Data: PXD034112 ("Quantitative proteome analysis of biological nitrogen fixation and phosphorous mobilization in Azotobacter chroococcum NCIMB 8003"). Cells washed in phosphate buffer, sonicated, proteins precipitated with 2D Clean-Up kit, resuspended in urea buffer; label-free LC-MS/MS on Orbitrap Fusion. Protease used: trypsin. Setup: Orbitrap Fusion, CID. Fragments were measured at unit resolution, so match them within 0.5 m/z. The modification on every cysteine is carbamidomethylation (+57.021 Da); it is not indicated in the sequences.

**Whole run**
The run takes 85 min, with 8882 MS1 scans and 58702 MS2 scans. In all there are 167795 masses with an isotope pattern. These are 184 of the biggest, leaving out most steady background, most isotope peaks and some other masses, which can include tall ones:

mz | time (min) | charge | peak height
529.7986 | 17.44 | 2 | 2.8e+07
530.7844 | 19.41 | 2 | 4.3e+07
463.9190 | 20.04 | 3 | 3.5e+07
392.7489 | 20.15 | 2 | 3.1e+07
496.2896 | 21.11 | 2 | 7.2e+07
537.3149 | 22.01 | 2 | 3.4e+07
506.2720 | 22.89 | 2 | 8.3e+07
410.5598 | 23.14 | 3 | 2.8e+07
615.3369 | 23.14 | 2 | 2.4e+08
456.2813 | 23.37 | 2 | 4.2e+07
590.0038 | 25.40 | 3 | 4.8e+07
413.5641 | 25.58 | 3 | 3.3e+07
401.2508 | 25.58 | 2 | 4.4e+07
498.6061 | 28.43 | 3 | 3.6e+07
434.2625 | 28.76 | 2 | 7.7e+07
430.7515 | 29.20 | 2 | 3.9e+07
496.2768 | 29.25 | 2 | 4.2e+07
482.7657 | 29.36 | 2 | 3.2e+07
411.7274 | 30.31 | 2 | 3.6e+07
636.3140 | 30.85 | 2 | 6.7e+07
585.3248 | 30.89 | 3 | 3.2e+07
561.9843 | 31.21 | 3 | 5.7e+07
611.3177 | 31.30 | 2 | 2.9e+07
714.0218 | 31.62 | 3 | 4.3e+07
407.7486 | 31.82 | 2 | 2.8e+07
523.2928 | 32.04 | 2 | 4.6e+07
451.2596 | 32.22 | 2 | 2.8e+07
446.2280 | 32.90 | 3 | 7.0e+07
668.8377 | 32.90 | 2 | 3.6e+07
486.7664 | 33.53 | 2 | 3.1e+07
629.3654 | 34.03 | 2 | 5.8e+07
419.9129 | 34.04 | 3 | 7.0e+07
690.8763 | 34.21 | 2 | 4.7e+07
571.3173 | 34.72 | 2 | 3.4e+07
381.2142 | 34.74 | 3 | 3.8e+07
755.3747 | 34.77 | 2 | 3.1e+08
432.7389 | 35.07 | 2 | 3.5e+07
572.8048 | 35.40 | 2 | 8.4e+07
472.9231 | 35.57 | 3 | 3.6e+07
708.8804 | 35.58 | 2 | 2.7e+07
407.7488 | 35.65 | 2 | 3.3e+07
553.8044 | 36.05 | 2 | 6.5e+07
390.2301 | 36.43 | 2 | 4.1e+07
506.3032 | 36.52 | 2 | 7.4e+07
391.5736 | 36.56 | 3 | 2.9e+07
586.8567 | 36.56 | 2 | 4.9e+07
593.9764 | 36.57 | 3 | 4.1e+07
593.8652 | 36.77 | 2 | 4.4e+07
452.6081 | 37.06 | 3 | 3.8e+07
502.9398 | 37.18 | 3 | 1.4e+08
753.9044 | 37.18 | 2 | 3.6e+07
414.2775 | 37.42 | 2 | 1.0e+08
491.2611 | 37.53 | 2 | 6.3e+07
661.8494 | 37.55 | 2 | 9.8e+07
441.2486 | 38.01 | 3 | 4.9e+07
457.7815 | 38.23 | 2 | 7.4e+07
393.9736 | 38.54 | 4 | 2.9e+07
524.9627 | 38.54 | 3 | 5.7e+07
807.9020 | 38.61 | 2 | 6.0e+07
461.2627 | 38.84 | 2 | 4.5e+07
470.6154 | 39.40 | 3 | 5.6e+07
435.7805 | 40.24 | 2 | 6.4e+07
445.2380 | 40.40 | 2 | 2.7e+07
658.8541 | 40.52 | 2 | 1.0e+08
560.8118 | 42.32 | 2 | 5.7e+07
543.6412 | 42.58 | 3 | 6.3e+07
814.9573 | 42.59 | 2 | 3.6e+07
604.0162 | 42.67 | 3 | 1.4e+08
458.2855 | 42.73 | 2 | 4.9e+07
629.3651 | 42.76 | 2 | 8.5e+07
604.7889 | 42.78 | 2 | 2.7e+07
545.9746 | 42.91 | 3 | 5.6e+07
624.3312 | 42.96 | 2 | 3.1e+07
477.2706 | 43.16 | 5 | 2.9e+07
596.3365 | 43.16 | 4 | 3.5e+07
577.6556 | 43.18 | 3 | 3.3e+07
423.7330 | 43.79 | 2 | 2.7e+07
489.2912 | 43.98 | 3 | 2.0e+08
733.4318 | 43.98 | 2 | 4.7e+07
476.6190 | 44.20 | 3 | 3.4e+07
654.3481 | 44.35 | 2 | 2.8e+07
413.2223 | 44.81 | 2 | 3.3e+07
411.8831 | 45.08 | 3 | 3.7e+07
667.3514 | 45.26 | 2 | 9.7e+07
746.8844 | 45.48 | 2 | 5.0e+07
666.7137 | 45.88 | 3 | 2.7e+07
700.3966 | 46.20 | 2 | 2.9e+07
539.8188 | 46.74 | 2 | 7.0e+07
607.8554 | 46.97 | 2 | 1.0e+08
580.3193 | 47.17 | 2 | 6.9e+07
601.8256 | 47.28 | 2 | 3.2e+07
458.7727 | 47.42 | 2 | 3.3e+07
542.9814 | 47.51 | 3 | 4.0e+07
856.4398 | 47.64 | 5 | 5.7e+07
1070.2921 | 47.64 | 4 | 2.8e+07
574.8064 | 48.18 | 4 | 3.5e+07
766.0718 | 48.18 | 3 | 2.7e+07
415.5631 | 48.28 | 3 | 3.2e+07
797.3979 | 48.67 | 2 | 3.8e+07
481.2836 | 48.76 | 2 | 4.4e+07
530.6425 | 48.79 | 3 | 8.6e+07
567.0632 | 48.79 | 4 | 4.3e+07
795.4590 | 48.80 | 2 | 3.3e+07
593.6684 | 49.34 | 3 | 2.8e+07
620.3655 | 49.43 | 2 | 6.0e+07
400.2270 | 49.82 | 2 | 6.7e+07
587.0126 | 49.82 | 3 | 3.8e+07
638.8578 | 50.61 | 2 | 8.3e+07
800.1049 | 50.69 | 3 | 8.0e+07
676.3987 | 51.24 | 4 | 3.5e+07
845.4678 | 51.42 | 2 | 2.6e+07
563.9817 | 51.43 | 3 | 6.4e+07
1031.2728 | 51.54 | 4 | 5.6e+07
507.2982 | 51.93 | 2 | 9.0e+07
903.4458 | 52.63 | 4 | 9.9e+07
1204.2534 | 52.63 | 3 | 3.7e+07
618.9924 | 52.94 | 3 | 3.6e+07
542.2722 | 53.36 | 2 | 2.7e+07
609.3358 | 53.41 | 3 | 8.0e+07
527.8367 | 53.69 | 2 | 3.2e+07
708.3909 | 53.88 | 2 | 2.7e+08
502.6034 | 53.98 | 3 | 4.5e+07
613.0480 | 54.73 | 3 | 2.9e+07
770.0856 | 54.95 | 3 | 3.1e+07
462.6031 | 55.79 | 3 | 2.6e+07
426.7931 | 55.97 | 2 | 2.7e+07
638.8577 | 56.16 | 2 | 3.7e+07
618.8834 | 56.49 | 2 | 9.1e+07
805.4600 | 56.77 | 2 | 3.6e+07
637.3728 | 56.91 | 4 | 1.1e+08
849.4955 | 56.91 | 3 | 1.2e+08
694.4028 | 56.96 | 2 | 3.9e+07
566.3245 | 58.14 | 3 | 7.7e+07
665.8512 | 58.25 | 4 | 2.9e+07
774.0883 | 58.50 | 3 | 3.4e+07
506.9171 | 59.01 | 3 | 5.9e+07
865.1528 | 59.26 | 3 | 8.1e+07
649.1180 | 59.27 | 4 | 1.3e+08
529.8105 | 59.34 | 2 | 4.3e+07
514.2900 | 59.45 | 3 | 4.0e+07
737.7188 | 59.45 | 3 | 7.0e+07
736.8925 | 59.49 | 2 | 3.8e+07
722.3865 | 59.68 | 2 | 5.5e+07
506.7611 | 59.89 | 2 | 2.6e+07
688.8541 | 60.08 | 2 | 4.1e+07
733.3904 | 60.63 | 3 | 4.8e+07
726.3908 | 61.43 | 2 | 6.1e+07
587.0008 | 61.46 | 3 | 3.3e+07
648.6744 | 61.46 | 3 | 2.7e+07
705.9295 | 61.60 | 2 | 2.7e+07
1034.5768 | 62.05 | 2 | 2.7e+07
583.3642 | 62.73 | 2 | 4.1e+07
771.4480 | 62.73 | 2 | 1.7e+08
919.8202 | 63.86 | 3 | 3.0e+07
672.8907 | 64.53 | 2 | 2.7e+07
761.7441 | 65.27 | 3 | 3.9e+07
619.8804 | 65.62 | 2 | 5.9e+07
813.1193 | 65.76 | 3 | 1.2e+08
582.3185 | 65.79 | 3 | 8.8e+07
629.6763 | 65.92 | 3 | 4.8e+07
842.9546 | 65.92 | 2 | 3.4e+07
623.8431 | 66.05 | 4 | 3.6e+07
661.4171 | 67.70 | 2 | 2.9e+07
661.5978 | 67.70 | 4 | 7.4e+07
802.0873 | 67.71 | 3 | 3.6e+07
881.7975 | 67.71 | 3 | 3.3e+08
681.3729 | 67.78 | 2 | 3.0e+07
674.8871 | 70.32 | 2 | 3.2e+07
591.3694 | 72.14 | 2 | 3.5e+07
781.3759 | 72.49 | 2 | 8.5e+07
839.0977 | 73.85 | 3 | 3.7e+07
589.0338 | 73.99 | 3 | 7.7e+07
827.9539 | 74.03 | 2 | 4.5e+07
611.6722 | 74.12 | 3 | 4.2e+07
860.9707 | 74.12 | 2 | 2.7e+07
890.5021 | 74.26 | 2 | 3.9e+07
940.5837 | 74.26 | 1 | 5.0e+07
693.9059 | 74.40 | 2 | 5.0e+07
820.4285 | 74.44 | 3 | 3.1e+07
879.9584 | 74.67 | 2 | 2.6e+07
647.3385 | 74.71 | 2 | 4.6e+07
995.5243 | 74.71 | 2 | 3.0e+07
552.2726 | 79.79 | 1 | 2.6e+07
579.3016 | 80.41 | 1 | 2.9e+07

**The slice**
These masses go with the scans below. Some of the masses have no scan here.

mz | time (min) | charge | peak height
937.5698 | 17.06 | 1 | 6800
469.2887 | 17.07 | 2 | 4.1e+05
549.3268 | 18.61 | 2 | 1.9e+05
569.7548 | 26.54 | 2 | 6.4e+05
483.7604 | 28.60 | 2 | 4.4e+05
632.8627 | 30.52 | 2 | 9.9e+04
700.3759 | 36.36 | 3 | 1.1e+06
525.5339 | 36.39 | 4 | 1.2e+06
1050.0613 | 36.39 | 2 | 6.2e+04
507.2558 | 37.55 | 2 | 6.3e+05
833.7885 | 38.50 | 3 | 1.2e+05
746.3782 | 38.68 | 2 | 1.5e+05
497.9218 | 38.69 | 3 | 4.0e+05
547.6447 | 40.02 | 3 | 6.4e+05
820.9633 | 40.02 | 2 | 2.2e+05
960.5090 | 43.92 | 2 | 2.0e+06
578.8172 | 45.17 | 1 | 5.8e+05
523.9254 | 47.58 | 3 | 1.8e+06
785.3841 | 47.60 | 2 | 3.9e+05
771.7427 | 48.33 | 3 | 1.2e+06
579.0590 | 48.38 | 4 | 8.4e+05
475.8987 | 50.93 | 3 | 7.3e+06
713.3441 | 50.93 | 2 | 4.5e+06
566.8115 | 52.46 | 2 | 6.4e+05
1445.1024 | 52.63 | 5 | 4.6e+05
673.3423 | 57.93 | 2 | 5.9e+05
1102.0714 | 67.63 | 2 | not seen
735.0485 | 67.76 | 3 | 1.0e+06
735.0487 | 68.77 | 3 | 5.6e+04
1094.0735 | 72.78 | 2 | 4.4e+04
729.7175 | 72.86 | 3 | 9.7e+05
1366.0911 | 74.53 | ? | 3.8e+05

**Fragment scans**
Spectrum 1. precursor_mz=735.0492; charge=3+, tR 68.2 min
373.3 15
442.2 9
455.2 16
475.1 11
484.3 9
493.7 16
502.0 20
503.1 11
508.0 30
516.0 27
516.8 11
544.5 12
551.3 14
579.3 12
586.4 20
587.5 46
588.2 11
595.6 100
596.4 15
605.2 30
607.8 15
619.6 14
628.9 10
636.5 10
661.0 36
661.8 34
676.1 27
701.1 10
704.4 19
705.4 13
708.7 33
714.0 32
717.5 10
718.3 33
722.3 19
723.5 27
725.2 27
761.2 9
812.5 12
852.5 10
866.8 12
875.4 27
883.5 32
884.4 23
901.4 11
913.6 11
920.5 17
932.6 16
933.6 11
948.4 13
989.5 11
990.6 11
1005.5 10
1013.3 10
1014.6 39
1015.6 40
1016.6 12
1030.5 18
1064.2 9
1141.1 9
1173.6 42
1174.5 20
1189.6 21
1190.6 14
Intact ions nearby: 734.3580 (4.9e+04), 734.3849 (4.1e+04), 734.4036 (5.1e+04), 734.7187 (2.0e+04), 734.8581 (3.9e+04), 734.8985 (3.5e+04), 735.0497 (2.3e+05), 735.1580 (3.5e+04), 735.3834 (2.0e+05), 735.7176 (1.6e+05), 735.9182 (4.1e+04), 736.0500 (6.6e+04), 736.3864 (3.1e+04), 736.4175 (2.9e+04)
Match: FGHLPALFM(ox)PSGPMVSGLSNK - medium, 70% or FGHLPALFMPSGPM(ox)VSGLSNK - very low, 15%
Matched peaks (top candidate): 605.2 y6, 704.4 y7 +V, 932.6 y9 +PM, 989.5 y10 +G, 1173.6 y12 +PS, 587.5 y12^2, 661.0 y13^2 +M(ox), 455.2 b4, 883.5 b8, 442.2 b8^2, 1030.5 b9 +M(ox), 516.0 b9^2, 607.8 b11^2 +PS, 636.5 b12^2 +G, 884.4 b8 M+1, 933.6 y9 M+1, 1174.5 y12 M+1

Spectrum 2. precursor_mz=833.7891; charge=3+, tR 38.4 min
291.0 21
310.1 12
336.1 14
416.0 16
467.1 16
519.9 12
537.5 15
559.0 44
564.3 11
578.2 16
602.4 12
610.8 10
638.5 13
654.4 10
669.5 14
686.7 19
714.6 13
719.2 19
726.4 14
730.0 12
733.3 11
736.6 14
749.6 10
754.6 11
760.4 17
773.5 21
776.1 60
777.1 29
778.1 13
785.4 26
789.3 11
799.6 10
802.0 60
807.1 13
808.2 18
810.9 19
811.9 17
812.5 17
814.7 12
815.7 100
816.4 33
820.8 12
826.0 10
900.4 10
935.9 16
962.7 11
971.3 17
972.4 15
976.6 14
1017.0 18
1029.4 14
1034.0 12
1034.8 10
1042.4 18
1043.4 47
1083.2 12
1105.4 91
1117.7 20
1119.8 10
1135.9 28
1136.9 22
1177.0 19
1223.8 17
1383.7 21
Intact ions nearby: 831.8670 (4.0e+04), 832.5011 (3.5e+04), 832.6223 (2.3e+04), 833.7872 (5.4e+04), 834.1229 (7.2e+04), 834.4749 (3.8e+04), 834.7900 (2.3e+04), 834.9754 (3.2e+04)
Match: no reliable match

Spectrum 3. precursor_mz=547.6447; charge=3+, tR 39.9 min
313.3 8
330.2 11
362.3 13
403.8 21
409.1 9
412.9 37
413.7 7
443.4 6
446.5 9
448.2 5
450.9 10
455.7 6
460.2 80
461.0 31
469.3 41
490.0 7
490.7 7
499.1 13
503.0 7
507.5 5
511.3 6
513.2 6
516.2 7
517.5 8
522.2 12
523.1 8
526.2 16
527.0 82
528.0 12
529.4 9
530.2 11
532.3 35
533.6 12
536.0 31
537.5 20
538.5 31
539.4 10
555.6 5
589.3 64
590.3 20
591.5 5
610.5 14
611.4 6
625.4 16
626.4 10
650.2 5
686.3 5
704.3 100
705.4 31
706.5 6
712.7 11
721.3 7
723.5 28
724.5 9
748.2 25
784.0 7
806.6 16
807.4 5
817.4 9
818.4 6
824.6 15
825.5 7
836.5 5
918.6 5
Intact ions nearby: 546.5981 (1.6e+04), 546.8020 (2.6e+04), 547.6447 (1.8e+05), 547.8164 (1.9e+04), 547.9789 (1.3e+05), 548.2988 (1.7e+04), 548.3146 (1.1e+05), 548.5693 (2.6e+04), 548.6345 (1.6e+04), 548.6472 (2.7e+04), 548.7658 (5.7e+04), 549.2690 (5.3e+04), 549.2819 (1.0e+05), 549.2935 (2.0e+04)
Match: SARPVVITIDGPSGSGK - high, 99%
Matched peaks: 532.3 y6, 589.3 y7 +G, 704.3 y8 +D, 817.4 y9 +I, 918.6 y10 +T, 460.2 y10^2, 516.2 y11^2 +I, 511.3 b5, 610.5 b6 +V, 723.5 b7 +I, 362.3 b7^2, 824.6 b8 +T, 412.9 b8^2, 469.3 b9^2 +I, 527.0 b10^2 +D, 555.6 b11^2 +G, 748.2 b16^2, 330.2 y4-18, 686.3 y8-18, 806.6 b8-18, 403.8 b8-18^2, 590.3 y7 M+1, 611.4 b6 M+1, 705.4 y8 M+1, 724.5 b7 M+1, 807.4 b8-18 M+1, 818.4 y9 M+1, 825.5 b8 M+1

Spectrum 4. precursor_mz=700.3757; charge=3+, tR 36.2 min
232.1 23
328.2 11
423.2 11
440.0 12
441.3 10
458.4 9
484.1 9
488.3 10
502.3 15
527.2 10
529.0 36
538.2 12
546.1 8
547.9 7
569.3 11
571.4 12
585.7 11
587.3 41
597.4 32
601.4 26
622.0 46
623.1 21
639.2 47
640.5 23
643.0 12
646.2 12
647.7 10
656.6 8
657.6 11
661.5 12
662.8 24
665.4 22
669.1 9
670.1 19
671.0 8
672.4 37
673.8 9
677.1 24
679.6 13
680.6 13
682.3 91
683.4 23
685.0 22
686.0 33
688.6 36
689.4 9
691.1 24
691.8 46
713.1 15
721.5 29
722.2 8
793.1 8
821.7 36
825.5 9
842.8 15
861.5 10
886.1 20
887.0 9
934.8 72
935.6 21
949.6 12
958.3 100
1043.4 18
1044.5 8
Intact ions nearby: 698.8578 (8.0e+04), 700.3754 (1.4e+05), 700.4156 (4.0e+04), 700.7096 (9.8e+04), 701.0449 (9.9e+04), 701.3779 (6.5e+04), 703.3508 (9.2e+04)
Match: AIGSESLAKGEPNVSVGRDGR - high, 99%
Matched peaks: 232.1 y2 +GR, 529.0 y10^2, 622.0 y12^2 +GE, 686.0 y13^2 +K, 821.7 y16^2 +SLA, 547.9 y16^3, 886.1 y17^2 +E, 958.3 y19^2 +GS, 639.2 y19^3, 1043.4 b11, 934.8 b19^2, 527.2 b6-18, 1044.5 b11 M+1

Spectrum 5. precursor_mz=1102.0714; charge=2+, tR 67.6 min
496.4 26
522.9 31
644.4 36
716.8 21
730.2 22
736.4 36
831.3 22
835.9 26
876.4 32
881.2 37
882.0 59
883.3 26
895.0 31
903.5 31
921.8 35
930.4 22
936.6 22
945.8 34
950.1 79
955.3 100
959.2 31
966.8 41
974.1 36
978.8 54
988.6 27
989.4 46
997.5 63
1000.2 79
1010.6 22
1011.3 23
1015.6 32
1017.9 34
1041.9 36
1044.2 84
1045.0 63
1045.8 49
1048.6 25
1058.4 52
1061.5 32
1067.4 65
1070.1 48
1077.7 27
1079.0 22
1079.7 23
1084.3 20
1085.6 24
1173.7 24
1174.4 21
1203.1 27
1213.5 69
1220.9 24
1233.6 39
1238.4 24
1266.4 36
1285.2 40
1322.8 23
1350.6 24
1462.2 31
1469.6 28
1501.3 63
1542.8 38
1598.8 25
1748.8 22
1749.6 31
Match: FGHLPALFM(ox)PSGPMVSGLSNK - fairly high, 85% or none of these - very low, 15%
Matched peaks: 989.4 y10, 1173.7 y12 +PS, 1748.8 y17, 1000.2 y19^2 +HL, 736.4 b7, 883.3 b8 +F, 1598.8 b15, 1350.6 b13-18

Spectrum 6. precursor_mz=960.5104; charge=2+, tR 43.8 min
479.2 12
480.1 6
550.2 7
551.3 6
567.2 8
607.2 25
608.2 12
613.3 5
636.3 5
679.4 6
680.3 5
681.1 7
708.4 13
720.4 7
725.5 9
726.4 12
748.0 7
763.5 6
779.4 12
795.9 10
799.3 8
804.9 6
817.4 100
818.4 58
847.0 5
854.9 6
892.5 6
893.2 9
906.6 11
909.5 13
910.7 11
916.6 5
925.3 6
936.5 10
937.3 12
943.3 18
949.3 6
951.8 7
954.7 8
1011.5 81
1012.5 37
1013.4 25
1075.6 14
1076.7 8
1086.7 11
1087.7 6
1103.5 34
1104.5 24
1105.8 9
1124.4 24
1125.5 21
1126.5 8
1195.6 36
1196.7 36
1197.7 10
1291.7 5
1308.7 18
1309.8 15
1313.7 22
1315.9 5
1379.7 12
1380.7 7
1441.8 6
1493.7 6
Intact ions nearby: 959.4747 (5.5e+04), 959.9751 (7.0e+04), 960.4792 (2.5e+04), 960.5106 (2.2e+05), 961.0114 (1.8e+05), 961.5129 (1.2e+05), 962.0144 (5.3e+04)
Match: VNVNGGAIAIGHPIGASGCR - fairly high, 90% or VNVNGGAIALGHPIGASGCR - very low, 10%
Matched peaks (top candidate): 479.2 y4, 550.2 y5 +A, 607.2 y6 +G, 720.4 y7 +I, 817.4 y8 +P, 1011.5 y10 +GH, 1124.4 y11 +I, 1195.6 y12 +A, 1308.7 y13 +I, 1379.7 y14 +A, 1493.7 y16 +GG, 725.5 b8, 909.5 b10 +AI, 1103.5 b12 +GH, 1313.7 b14 +PI, 1441.8 b16 +GA, 799.3 y8-18, 936.5 y9-18, 937.3 y9-17, 1291.7 y13-17, 708.4 b8-17, 779.4 b9-17, 892.5 b10-17, 608.2 y6 M+1, 818.4 y8 M+1, 1012.5 y10 M+1, 1104.5 b12 M+1, 1125.5 y11 M+1, 1309.8 y13 M+1, 1380.7 y14 M+1

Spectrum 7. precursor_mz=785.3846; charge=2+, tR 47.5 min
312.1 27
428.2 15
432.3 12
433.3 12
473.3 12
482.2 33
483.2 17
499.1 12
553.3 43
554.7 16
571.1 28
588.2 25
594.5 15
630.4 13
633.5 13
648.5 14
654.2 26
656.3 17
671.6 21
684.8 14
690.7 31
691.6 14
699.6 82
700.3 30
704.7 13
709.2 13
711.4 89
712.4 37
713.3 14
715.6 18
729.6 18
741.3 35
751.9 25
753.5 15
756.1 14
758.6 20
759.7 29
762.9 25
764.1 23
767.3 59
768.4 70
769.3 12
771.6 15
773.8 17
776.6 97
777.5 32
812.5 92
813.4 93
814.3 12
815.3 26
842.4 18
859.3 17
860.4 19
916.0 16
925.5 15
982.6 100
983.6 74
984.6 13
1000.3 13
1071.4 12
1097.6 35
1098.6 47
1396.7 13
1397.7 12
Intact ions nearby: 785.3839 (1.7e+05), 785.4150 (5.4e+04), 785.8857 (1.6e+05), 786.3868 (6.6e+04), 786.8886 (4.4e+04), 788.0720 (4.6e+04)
Match: GDNWDGLTGTAGIHR - high, 99%
Matched peaks: 312.1 y2 +HR, 482.2 y4 +GI, 553.3 y5 +A, 711.4 y7 +GT, 812.5 y8 +T, 925.5 y9 +L, 982.6 y10 +G, 1097.6 y11 +D, 1397.7 y13 +NW, 699.6 y13^2, 473.3 b4, 588.2 b5 +D, 859.3 b8 +GLT, 571.1 b5-17, 741.3 b7-17, 842.4 b8-17, 1000.3 b10-17, 1071.4 b11-17, 776.6 prec-18^2, 712.4 y7 M+1, 983.6 y10 M+1

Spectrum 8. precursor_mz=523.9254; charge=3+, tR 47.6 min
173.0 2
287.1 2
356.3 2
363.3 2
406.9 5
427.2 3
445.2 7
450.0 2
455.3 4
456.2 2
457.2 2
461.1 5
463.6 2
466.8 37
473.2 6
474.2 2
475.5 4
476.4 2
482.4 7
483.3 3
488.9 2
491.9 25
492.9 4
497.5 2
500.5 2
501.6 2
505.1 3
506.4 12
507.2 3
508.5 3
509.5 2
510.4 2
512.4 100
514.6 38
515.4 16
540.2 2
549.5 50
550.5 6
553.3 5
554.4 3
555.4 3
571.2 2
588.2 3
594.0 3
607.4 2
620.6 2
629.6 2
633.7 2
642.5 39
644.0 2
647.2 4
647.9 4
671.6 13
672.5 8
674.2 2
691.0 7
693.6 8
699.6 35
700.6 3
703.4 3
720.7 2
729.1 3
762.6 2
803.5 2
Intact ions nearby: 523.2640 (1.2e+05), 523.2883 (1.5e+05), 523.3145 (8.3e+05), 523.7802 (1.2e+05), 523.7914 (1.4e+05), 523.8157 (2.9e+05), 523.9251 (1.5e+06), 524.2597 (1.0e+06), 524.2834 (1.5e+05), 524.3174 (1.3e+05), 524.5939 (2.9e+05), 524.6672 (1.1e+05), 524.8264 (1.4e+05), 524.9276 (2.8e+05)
The same neutral mass as scan 7, in a different charge state and at about the same time. The peaks in common include scan 7's b4, b5, y4, y5 and y13^2.
Match: GDNWDGLTGTAGIHR - high, 99%
Matched peaks: 482.4 y4, 553.3 y5 +A, 406.9 y8^2 +TGT, 491.9 y10^2 +GL, 549.5 y11^2 +D, 642.5 y12^2 +W, 699.6 y13^2 +N, 466.8 y13^3, 173.0 b2 +GD, 287.1 b3 +N, 473.2 b4 +W, 588.2 b5 +D, 571.2 b5-17, 474.2 b4 M+1, 483.3 y4 M+1

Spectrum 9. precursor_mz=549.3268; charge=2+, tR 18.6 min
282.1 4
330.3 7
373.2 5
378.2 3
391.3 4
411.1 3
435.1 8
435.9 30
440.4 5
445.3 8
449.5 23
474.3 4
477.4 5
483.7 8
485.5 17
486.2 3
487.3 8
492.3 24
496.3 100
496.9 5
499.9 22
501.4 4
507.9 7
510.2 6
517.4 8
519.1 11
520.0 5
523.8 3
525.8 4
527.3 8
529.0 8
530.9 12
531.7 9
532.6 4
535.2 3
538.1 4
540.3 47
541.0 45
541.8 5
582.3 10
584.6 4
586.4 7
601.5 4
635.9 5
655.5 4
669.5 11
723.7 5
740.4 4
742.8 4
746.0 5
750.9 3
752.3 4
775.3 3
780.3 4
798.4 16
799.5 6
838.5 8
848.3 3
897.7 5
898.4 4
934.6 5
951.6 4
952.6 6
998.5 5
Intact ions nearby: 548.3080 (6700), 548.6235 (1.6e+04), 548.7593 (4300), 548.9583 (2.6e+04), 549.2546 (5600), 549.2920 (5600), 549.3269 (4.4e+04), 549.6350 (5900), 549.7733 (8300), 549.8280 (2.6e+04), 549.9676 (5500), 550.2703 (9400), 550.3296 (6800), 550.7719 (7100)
Match: VTVESGHKLK - high, 98%
Matched peaks: 582.3 y5, 669.5 y6 +S, 798.4 y7 +E, 449.5 y8^2 +V, 998.5 y9 +T, 499.9 y9^2, 838.5 b8, 951.6 b9 +L, 411.1 b4-18, 934.6 b9-17, 540.3 prec-18^2, 799.5 y7 M+1

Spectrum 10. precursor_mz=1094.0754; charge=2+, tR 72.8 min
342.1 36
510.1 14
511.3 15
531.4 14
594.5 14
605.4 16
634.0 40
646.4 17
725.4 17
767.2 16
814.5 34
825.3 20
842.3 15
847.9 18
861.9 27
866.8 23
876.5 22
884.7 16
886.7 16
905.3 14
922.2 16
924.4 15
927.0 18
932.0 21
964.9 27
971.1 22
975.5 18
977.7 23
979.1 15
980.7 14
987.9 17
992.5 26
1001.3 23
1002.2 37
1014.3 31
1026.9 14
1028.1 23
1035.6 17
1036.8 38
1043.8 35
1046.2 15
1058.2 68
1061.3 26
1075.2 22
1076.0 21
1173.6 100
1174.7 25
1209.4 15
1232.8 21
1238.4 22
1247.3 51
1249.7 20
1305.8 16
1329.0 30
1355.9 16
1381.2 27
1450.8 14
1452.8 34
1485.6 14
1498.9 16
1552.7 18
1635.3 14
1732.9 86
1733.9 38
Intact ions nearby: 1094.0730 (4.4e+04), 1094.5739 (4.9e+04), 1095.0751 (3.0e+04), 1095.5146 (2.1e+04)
Match: FGHLPALFMPSGPMVSGLSNK - fairly high, 90%
Matched peaks: 605.4 y6, 1173.6 y12, 1732.9 y17, 866.8 y17^2, 342.1 b3 +FGH, 1014.3 b9, 1174.7 y12 M+1, 1733.9 y17 M+1

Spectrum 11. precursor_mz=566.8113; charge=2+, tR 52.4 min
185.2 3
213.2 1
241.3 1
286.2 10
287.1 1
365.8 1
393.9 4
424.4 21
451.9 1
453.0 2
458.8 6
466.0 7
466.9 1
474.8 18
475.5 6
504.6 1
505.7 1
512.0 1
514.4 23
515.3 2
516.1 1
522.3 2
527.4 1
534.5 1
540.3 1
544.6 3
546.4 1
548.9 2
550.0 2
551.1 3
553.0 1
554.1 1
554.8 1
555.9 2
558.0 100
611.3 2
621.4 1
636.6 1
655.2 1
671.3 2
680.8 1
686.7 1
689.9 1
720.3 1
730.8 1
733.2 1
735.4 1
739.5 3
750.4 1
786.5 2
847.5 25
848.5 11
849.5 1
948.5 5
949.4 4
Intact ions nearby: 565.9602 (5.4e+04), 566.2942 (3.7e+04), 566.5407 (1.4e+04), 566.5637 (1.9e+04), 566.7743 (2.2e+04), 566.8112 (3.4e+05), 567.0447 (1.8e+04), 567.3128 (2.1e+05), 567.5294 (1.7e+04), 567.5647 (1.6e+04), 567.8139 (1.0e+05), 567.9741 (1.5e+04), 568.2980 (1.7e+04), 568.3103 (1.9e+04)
Match: ALTPEVFAER - high, 99%
Matched peaks: 847.5 y7, 424.4 y7^2, 948.5 y8 +T, 474.8 y8^2, 185.2 b2 +AL, 286.2 b3 +T, 558.0 prec-18^2, 848.5 y7 M+1

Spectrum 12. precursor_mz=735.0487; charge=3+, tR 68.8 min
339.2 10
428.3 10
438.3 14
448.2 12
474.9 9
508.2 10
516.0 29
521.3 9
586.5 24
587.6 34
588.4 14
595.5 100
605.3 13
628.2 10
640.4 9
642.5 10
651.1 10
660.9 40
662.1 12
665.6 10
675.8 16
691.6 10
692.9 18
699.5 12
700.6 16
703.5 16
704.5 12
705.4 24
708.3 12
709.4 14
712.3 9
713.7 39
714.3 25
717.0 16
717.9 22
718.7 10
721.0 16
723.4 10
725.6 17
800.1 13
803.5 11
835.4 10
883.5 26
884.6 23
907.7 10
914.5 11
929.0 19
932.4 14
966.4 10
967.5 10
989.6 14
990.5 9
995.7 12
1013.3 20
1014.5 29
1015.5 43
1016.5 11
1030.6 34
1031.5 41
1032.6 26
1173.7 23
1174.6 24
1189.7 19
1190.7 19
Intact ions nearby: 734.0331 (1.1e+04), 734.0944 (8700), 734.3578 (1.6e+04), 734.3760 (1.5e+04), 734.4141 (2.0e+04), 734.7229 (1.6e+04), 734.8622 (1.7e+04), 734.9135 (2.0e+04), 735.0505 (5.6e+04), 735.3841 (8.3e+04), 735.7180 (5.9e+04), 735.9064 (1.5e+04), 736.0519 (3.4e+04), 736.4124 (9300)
Same neutral mass as scan 5, at another charge. Recurring here: scan 5's b8, y10 and y12.
Match: FGHLPALFM(ox)PSGPMVSGLSNK - fairly high, 85% or none of these - very low, 15%
Matched peaks: 605.3 y6, 835.4 y8 +MV, 932.4 y9 +P, 989.6 y10 +G, 1173.7 y12 +PS, 587.6 y12^2, 660.9 y13^2 +M(ox), 883.5 b8, 1030.6 b9 +M(ox), 516.0 b9^2, 800.1 b15^2, 914.5 y9-18, 990.5 y10 M+1

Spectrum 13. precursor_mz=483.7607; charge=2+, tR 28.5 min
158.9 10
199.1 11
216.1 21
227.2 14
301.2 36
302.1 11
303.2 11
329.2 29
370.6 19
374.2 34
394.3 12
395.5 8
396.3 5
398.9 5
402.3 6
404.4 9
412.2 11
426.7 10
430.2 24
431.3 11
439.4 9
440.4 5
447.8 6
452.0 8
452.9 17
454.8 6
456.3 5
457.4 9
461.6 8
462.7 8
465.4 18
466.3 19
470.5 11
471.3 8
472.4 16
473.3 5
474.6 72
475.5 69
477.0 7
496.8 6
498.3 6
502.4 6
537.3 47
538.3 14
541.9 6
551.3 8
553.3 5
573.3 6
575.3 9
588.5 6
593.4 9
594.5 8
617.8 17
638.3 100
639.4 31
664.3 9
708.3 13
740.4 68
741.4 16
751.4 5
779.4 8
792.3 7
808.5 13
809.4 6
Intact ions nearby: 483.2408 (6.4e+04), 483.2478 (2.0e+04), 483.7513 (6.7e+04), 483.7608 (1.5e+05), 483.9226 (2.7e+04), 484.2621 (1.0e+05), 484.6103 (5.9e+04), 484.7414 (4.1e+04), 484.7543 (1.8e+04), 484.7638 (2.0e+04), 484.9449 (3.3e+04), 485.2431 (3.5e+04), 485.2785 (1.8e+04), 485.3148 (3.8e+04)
Match: TGGLTYAQR - high, 99%
Matched peaks: 303.2 y2 +QR, 374.2 y3 +A, 537.3 y4 +Y, 638.3 y5 +T, 751.4 y6 +L, 808.5 y7 +G, 216.1 b3 +TGG, 329.2 b4 +L, 430.2 b5 +T, 593.4 b6 +Y, 664.3 b7 +A, 792.3 b8 +Q, 412.2 b5-18, 575.3 b6-18, 402.3 a5, 474.6 prec-18^2, 538.3 y4 M+1, 639.4 y5 M+1, 809.4 y7 M+1

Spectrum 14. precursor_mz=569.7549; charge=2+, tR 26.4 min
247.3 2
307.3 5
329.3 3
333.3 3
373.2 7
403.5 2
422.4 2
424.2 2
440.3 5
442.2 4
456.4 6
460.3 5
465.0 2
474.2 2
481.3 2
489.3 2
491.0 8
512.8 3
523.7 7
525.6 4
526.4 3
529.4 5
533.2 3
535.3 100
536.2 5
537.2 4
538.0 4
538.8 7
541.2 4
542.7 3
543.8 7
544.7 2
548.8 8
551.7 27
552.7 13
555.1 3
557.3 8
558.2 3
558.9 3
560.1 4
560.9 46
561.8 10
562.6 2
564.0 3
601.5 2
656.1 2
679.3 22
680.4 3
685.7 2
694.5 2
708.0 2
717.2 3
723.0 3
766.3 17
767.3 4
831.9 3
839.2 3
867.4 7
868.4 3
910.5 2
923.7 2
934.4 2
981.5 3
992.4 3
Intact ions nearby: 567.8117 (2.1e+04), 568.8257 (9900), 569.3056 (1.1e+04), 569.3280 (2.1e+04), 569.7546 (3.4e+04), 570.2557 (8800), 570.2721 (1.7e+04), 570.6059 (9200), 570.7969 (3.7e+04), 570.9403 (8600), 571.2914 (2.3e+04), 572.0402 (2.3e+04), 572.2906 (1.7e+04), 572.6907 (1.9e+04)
Match: GTLTSPCDCK - high, 99%
Matched peaks: 307.3 y2 +CK, 679.3 y5 +PCD, 766.3 y6 +S, 867.4 y7 +T, 373.2 b4, 460.3 b5 +S, 557.3 b6 +P, 992.4 b9 +CDC, 442.2 b5-18, 560.9 prec-18^2, 558.2 b6 M+1, 680.4 y5 M+1, 767.3 y6 M+1, 868.4 y7 M+1

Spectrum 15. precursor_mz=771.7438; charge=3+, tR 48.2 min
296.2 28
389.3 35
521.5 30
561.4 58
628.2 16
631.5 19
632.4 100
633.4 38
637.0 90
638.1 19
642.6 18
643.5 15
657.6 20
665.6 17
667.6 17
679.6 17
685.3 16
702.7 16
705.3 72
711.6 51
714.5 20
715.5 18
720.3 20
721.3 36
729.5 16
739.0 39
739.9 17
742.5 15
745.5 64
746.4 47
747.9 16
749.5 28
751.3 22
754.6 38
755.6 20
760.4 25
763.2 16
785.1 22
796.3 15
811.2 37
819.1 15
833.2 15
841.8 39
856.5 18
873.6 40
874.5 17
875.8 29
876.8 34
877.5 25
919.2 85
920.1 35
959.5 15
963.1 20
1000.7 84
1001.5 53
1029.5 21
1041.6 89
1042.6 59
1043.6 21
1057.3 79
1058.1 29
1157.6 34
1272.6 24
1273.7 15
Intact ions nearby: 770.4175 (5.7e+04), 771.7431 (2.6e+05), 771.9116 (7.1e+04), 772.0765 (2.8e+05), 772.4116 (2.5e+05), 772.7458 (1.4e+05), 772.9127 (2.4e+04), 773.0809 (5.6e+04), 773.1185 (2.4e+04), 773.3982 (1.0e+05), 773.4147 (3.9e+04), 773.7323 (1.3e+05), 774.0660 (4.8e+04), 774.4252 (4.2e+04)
Match: VTLYSEAQHKDPAQLAGDITR - high, 99%
Matched peaks: 389.3 y3 +ITR, 561.4 y5 +GD, 632.4 y6 +A, 745.5 y7 +L, 873.6 y8 +Q, 1041.6 y10 +PA, 521.5 y10^2, 711.6 y13^2 +HKD, 811.2 y15^2 +AQ, 875.8 y16^2 +E, 919.2 y17^2 +S, 1000.7 y18^2 +Y, 667.6 y18^3, 1057.3 y19^2 +L, 705.3 y19^3, 739.0 y20^3 +T, 1029.5 b9, 1157.6 b10 +K, 1272.6 b11 +D, 637.0 b11^2, 685.3 b12^2 +P, 721.3 b13^2 +A, 785.1 b14^2 +Q, 841.8 b15^2 +L, 876.8 b16^2 +A, 963.1 b18^2 +GD, 856.5 y8-17, 296.2 b3-18, 642.6 b18^3 or y12^2, 633.4 y6 M+1, 1042.6 y10 M+1, 1273.7 b11 M+1

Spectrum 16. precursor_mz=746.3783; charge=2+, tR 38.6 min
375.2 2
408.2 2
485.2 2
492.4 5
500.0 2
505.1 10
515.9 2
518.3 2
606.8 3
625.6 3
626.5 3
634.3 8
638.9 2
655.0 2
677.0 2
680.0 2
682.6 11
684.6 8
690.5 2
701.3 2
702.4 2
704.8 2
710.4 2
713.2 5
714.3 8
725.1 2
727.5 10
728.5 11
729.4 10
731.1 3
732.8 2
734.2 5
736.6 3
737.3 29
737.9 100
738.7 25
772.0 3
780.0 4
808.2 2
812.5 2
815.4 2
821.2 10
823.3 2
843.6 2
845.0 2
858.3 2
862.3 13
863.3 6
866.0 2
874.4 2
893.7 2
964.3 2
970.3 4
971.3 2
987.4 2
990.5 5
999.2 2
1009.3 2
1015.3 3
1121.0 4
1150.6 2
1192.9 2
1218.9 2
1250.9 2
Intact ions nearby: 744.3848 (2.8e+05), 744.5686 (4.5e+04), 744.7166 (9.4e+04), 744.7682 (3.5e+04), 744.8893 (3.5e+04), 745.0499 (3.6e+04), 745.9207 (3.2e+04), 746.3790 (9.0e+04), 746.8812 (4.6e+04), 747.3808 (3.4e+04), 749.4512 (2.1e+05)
Match: QLMEKDIEMAQR - high, 99%
Matched peaks: 505.1 y4, 634.3 y5 +E, 862.3 y7 +DI, 990.5 y8 +K, 682.6 y11^2 +LME, 858.3 b7, 485.2 b4-17, 970.3 b8-17, 737.3 prec-18^2, 863.3 y7 M+1, 971.3 b8-17 M+1

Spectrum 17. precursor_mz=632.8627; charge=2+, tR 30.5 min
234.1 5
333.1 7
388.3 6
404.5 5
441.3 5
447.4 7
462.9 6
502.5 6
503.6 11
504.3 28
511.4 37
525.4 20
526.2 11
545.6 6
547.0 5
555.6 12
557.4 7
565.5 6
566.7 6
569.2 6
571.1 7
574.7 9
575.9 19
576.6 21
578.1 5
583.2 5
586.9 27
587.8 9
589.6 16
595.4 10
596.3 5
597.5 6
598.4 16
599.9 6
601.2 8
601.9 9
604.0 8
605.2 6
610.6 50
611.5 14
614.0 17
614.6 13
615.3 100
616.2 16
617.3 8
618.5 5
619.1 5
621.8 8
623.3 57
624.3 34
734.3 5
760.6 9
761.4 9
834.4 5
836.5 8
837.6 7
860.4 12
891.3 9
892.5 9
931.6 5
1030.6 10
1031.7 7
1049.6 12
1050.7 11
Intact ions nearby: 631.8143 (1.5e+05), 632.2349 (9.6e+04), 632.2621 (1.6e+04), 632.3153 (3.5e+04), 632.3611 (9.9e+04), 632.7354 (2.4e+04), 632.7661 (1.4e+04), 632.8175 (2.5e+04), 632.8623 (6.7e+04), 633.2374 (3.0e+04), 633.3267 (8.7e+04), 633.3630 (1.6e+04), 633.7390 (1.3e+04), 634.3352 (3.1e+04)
Match: ITSAMEKVAVSK as its M+1 isotope - high, 99%
Matched peaks: 234.1 y2 +SK, 333.1 y3 +V, 760.6 y7, 1049.6 y10 +SAM, 525.4 y10^2, 575.9 y11^2 +T, 504.3 b5, 761.4 b7 +EK, 860.4 b8 +V, 931.6 b9 +A, 1030.6 b10 +V, 615.3 b6-18, 623.3 prec-18^2, 616.2 b6-18 M+1

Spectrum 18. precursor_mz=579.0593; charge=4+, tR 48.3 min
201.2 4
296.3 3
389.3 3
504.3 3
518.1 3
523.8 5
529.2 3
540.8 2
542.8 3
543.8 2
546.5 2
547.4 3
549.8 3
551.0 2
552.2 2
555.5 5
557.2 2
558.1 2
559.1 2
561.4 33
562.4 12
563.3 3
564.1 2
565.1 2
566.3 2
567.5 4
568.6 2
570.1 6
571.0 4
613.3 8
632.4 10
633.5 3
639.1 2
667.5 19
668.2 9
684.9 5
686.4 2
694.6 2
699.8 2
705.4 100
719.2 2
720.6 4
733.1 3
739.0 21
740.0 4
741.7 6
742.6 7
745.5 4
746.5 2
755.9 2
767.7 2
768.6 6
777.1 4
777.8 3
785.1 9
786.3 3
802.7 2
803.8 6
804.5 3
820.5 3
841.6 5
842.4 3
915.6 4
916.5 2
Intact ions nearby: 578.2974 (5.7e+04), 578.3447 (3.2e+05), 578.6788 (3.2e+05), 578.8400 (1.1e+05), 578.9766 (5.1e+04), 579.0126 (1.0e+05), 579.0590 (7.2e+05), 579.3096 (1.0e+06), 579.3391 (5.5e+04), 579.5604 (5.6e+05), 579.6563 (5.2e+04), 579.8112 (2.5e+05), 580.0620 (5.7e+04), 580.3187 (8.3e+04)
Same neutral mass as scan 15, in a different charge state and at about the same time. Shared peaks include that scan's b15^2, y3, y5, y6, y7, y18^3, y19^3 and y20^3.
Match: VTLYSEAQHKDPAQLAGDITR - high, 99%
Matched peaks: 389.3 y3 +ITR, 504.3 y4 +D, 561.4 y5 +G, 632.4 y6 +A, 745.5 y7 +L, 667.5 y18^3, 705.4 y19^3 +L, 739.0 y20^3 +T, 201.2 b2 +VT, 785.1 b14^2, 841.6 b15^2 +L, 296.3 b3-18, 562.4 y5 M+1, 633.5 y6 M+1

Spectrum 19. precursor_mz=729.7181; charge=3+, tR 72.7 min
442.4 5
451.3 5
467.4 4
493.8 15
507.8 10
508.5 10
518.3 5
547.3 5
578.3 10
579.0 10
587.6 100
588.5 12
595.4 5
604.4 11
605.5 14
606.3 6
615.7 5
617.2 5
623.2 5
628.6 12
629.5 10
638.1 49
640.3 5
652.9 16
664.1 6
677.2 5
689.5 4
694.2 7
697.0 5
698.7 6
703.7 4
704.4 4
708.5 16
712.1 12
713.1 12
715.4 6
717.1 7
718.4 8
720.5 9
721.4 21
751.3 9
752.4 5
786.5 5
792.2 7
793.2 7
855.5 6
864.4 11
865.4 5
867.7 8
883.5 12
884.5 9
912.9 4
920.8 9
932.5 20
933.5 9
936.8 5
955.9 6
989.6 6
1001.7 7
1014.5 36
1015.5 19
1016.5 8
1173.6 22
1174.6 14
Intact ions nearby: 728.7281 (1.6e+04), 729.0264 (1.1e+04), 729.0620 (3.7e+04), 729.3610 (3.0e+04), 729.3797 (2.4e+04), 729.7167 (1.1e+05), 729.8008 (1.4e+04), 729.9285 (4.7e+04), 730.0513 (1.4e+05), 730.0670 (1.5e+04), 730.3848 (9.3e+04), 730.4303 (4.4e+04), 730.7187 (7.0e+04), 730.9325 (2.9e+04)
Compared with scan 12, this peptide measures about 15.99 Da lighter. Shared peaks include that scan's b8, y9, y10, y12 and y12^2. Moved by the same mass, divided by the ion's charge: scan 12's b9 to 1014.5, b9^2 to 507.8, b15^2 to 792.2, y13^2 to 652.9.
Match: FGHLPALFMPSGPMVSGLSNK - high, 99%
Matched peaks: 518.3 y5, 704.4 y7 +VS, 932.5 y9 +PM, 989.6 y10 +G, 1173.6 y12 +PS, 587.6 y12^2, 652.9 y13^2 +M, 883.5 b8, 1014.5 b9 +M, 507.8 b9^2, 628.6 b12^2 +PSG, 792.2 b15^2 +PMV, 864.4 b17^2 +SG, 920.8 b18^2 +L, 578.3 y12-18^2, 718.4 b7-18, 547.3 b10-18^2, 595.4 a6, 708.5 a7, 933.5 y9 M+1, 1015.5 b9 M+1, 1174.6 y12 M+1

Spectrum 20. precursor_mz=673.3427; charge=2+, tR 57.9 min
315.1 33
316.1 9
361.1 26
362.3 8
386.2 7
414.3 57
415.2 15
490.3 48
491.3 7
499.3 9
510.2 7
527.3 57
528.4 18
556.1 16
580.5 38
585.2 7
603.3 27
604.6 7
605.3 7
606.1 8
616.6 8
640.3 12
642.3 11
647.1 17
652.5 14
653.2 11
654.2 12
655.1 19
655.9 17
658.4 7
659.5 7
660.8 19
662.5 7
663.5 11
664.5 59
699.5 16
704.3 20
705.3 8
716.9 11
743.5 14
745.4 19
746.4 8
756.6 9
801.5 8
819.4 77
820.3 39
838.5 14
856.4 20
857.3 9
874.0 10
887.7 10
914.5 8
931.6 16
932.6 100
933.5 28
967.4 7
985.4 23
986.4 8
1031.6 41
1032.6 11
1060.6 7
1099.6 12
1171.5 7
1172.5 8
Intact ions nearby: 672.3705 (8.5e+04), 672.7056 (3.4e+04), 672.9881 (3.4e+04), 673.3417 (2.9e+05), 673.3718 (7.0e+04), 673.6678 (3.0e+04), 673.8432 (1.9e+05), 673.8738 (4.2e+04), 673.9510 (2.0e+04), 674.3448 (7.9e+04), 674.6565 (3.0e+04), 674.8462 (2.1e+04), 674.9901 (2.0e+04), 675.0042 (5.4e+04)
Match: DAQVLDTLEGER - high, 99%
Matched peaks: 361.1 y3 +GER, 490.3 y4 +E, 603.3 y5 +L, 704.3 y6 +T, 819.4 y7 +D, 932.6 y8 +L, 1031.6 y9 +V, 580.5 y10^2 +Q, 315.1 b3 +DAQ, 414.3 b4 +V, 527.3 b5 +L, 642.3 b6 +D, 743.5 b7 +T, 856.4 b8 +L, 985.4 b9 +E, 1171.5 b11 +GE, 801.5 y7-18, 914.5 y8-18, 510.2 b5-17, 838.5 b8-18, 967.4 b9-18, 386.2 a4, 499.3 a5, 664.5 prec-18^2, 362.3 y3 M+1, 415.2 b4 M+1, 491.3 y4 M+1, 528.4 b5 M+1, 705.3 y6 M+1, 820.3 y7 M+1, 857.3 b8 M+1, 933.5 y8 M+1, 986.4 b9 M+1, 1032.6 y9 M+1

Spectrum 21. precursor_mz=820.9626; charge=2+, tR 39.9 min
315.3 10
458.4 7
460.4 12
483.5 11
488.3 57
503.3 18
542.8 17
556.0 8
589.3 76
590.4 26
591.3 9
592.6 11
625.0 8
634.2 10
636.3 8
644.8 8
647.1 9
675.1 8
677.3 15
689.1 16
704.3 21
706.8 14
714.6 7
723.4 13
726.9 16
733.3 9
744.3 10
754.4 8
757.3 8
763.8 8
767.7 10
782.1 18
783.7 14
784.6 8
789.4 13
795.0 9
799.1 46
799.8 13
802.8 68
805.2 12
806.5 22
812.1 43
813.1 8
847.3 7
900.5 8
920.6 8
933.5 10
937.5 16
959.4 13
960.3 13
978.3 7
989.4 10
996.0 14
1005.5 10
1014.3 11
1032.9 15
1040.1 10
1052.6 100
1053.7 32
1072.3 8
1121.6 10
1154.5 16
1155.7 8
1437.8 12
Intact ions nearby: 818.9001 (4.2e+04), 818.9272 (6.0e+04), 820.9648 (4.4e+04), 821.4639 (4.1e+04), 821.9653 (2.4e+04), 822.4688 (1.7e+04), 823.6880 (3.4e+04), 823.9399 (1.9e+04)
The same neutral mass as scan 3, in a different charge state and at about the same time. Recurring here: scan 3's b7, y7 and y8.
Match: SARPVVITIDGPSGSGK - fairly high, 90%
Matched peaks: 589.3 y7, 704.3 y8 +D, 315.3 b3 +SAR, 723.4 b7, 937.5 b9 +TI, 1052.6 b10 +D, 1437.8 b15, 900.5 y10-18, 806.5 b8-18, 920.6 b9-17, 812.1 prec-18^2, 590.4 y7 M+1, 1053.7 b10 M+1

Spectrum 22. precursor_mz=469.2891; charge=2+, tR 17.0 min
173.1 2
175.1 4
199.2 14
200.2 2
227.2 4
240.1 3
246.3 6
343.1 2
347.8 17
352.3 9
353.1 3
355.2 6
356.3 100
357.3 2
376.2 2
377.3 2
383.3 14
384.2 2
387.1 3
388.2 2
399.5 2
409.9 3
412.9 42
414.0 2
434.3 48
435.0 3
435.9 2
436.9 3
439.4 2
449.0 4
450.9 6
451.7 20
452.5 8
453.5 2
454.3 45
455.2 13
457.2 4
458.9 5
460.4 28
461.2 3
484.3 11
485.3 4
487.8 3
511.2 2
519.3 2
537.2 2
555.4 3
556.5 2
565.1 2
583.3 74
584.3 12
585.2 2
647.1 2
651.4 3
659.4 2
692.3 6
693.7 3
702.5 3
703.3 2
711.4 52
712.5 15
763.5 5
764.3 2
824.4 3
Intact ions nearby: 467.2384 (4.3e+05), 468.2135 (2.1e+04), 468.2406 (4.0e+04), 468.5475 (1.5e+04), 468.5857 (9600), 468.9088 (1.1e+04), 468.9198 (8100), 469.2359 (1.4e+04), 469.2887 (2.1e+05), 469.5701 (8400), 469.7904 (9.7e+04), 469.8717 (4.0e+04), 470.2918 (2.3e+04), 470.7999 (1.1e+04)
Match: LLKEAHAR - high, 99%
Matched peaks: 175.1 y1 +R, 246.3 y2 +A, 383.3 y3 +H, 454.3 y4 +A, 583.3 y5 +E, 711.4 y6 +K, 356.3 y6^2, 824.4 y7 +L, 412.9 y7^2, 227.2 b2 +LL, 355.2 b3 +K, 484.3 b4 +E, 555.4 b5 +A, 763.5 b7 +HA, 199.2 a2, 460.4 prec-18^2, 384.2 y3 M+1, 455.2 y4 M+1, 485.3 b4 M+1, 584.3 y5 M+1, 712.5 y6 M+1, 764.3 b7 M+1

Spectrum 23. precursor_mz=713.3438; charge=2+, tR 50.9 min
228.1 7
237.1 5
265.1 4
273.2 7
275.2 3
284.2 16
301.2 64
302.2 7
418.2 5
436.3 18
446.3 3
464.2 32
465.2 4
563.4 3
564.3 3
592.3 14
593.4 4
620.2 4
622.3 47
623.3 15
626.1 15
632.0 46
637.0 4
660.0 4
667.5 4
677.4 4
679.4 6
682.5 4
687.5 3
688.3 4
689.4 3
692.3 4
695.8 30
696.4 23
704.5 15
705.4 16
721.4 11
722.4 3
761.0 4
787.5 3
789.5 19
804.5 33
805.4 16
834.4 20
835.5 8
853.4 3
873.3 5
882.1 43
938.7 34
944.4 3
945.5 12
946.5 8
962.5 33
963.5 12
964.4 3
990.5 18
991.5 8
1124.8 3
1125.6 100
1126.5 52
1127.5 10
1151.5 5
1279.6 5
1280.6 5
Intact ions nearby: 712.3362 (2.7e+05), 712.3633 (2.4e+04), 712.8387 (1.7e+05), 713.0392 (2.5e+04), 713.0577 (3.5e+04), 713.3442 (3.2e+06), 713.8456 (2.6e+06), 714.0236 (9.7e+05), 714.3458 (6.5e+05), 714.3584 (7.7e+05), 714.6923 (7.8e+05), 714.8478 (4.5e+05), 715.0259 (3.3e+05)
Match: YHYQLVWCQ(deam)K - fairly high, 90%
Matched peaks: 622.3 y4, 721.4 y5 +V, 834.4 y6 +L, 962.5 y7 +Q, 1125.6 y8 +Y, 563.4 y8^2, 632.0 y9^2 +H, 301.2 b2 +YH, 464.2 b3 +Y, 592.3 b4 +Q, 705.4 b5 +L, 804.5 b6 +V, 990.5 b7 +W, 1279.6 b9 +CQ(deam), 945.5 y7-17, 284.2 b2-17, 446.3 b3-18, 688.3 b5-17, 787.5 b6-17, 273.2 a2, 677.4 a5, 436.3 y3 or a3, 704.5 prec-18^2, 465.2 b3 M+1, 593.4 b4 M+1, 623.3 y4 M+1, 689.4 b5-17 M+1, 722.4 y5 M+1, 805.4 b6 M+1, 835.5 y6 M+1, 946.5 y7-17 M+1, 963.5 y7 M+1, 991.5 b7 M+1, 1126.5 y8 M+1, 1280.6 b9 M+1

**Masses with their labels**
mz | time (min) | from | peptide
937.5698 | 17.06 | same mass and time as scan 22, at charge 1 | LLKEAHAR
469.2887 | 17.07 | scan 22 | LLKEAHAR
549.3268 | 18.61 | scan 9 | VTVESGHKLK
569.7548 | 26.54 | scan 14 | GTLTSPCDCK
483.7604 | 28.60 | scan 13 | TGGLTYAQR
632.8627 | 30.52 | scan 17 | ITSAMEKVAVSK as its M+1 isotope
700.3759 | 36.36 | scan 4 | AIGSESLAKGEPNVSVGRDGR
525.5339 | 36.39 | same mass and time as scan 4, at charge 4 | AIGSESLAKGEPNVSVGRDGR
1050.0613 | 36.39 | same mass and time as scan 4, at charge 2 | AIGSESLAKGEPNVSVGRDGR
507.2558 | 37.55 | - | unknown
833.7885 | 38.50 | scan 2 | unknown
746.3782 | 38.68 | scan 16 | QLMEKDIEMAQR
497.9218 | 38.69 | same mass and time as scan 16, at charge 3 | QLMEKDIEMAQR
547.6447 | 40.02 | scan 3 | SARPVVITIDGPSGSGK
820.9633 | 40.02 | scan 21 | SARPVVITIDGPSGSGK
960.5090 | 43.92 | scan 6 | VNVNGGAIAIGHPIGASGCR
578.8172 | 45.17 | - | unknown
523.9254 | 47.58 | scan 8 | GDNWDGLTGTAGIHR
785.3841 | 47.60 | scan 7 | GDNWDGLTGTAGIHR
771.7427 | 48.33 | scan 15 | VTLYSEAQHKDPAQLAGDITR
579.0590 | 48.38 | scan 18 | VTLYSEAQHKDPAQLAGDITR
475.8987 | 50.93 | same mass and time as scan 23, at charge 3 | YHYQLVWCQ(deam)K
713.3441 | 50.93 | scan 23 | YHYQLVWCQ(deam)K
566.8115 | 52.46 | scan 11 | ALTPEVFAER
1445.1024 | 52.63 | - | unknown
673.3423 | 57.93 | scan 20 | DAQVLDTLEGER
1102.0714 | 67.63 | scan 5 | FGHLPALFM(ox)PSGPMVSGLSNK
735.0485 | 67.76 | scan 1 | FGHLPALFM(ox)PSGPMVSGLSNK (site uncertain)
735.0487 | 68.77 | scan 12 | FGHLPALFM(ox)PSGPMVSGLSNK
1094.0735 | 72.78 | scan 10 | FGHLPALFMPSGPMVSGLSNK
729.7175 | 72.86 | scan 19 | FGHLPALFMPSGPMVSGLSNK
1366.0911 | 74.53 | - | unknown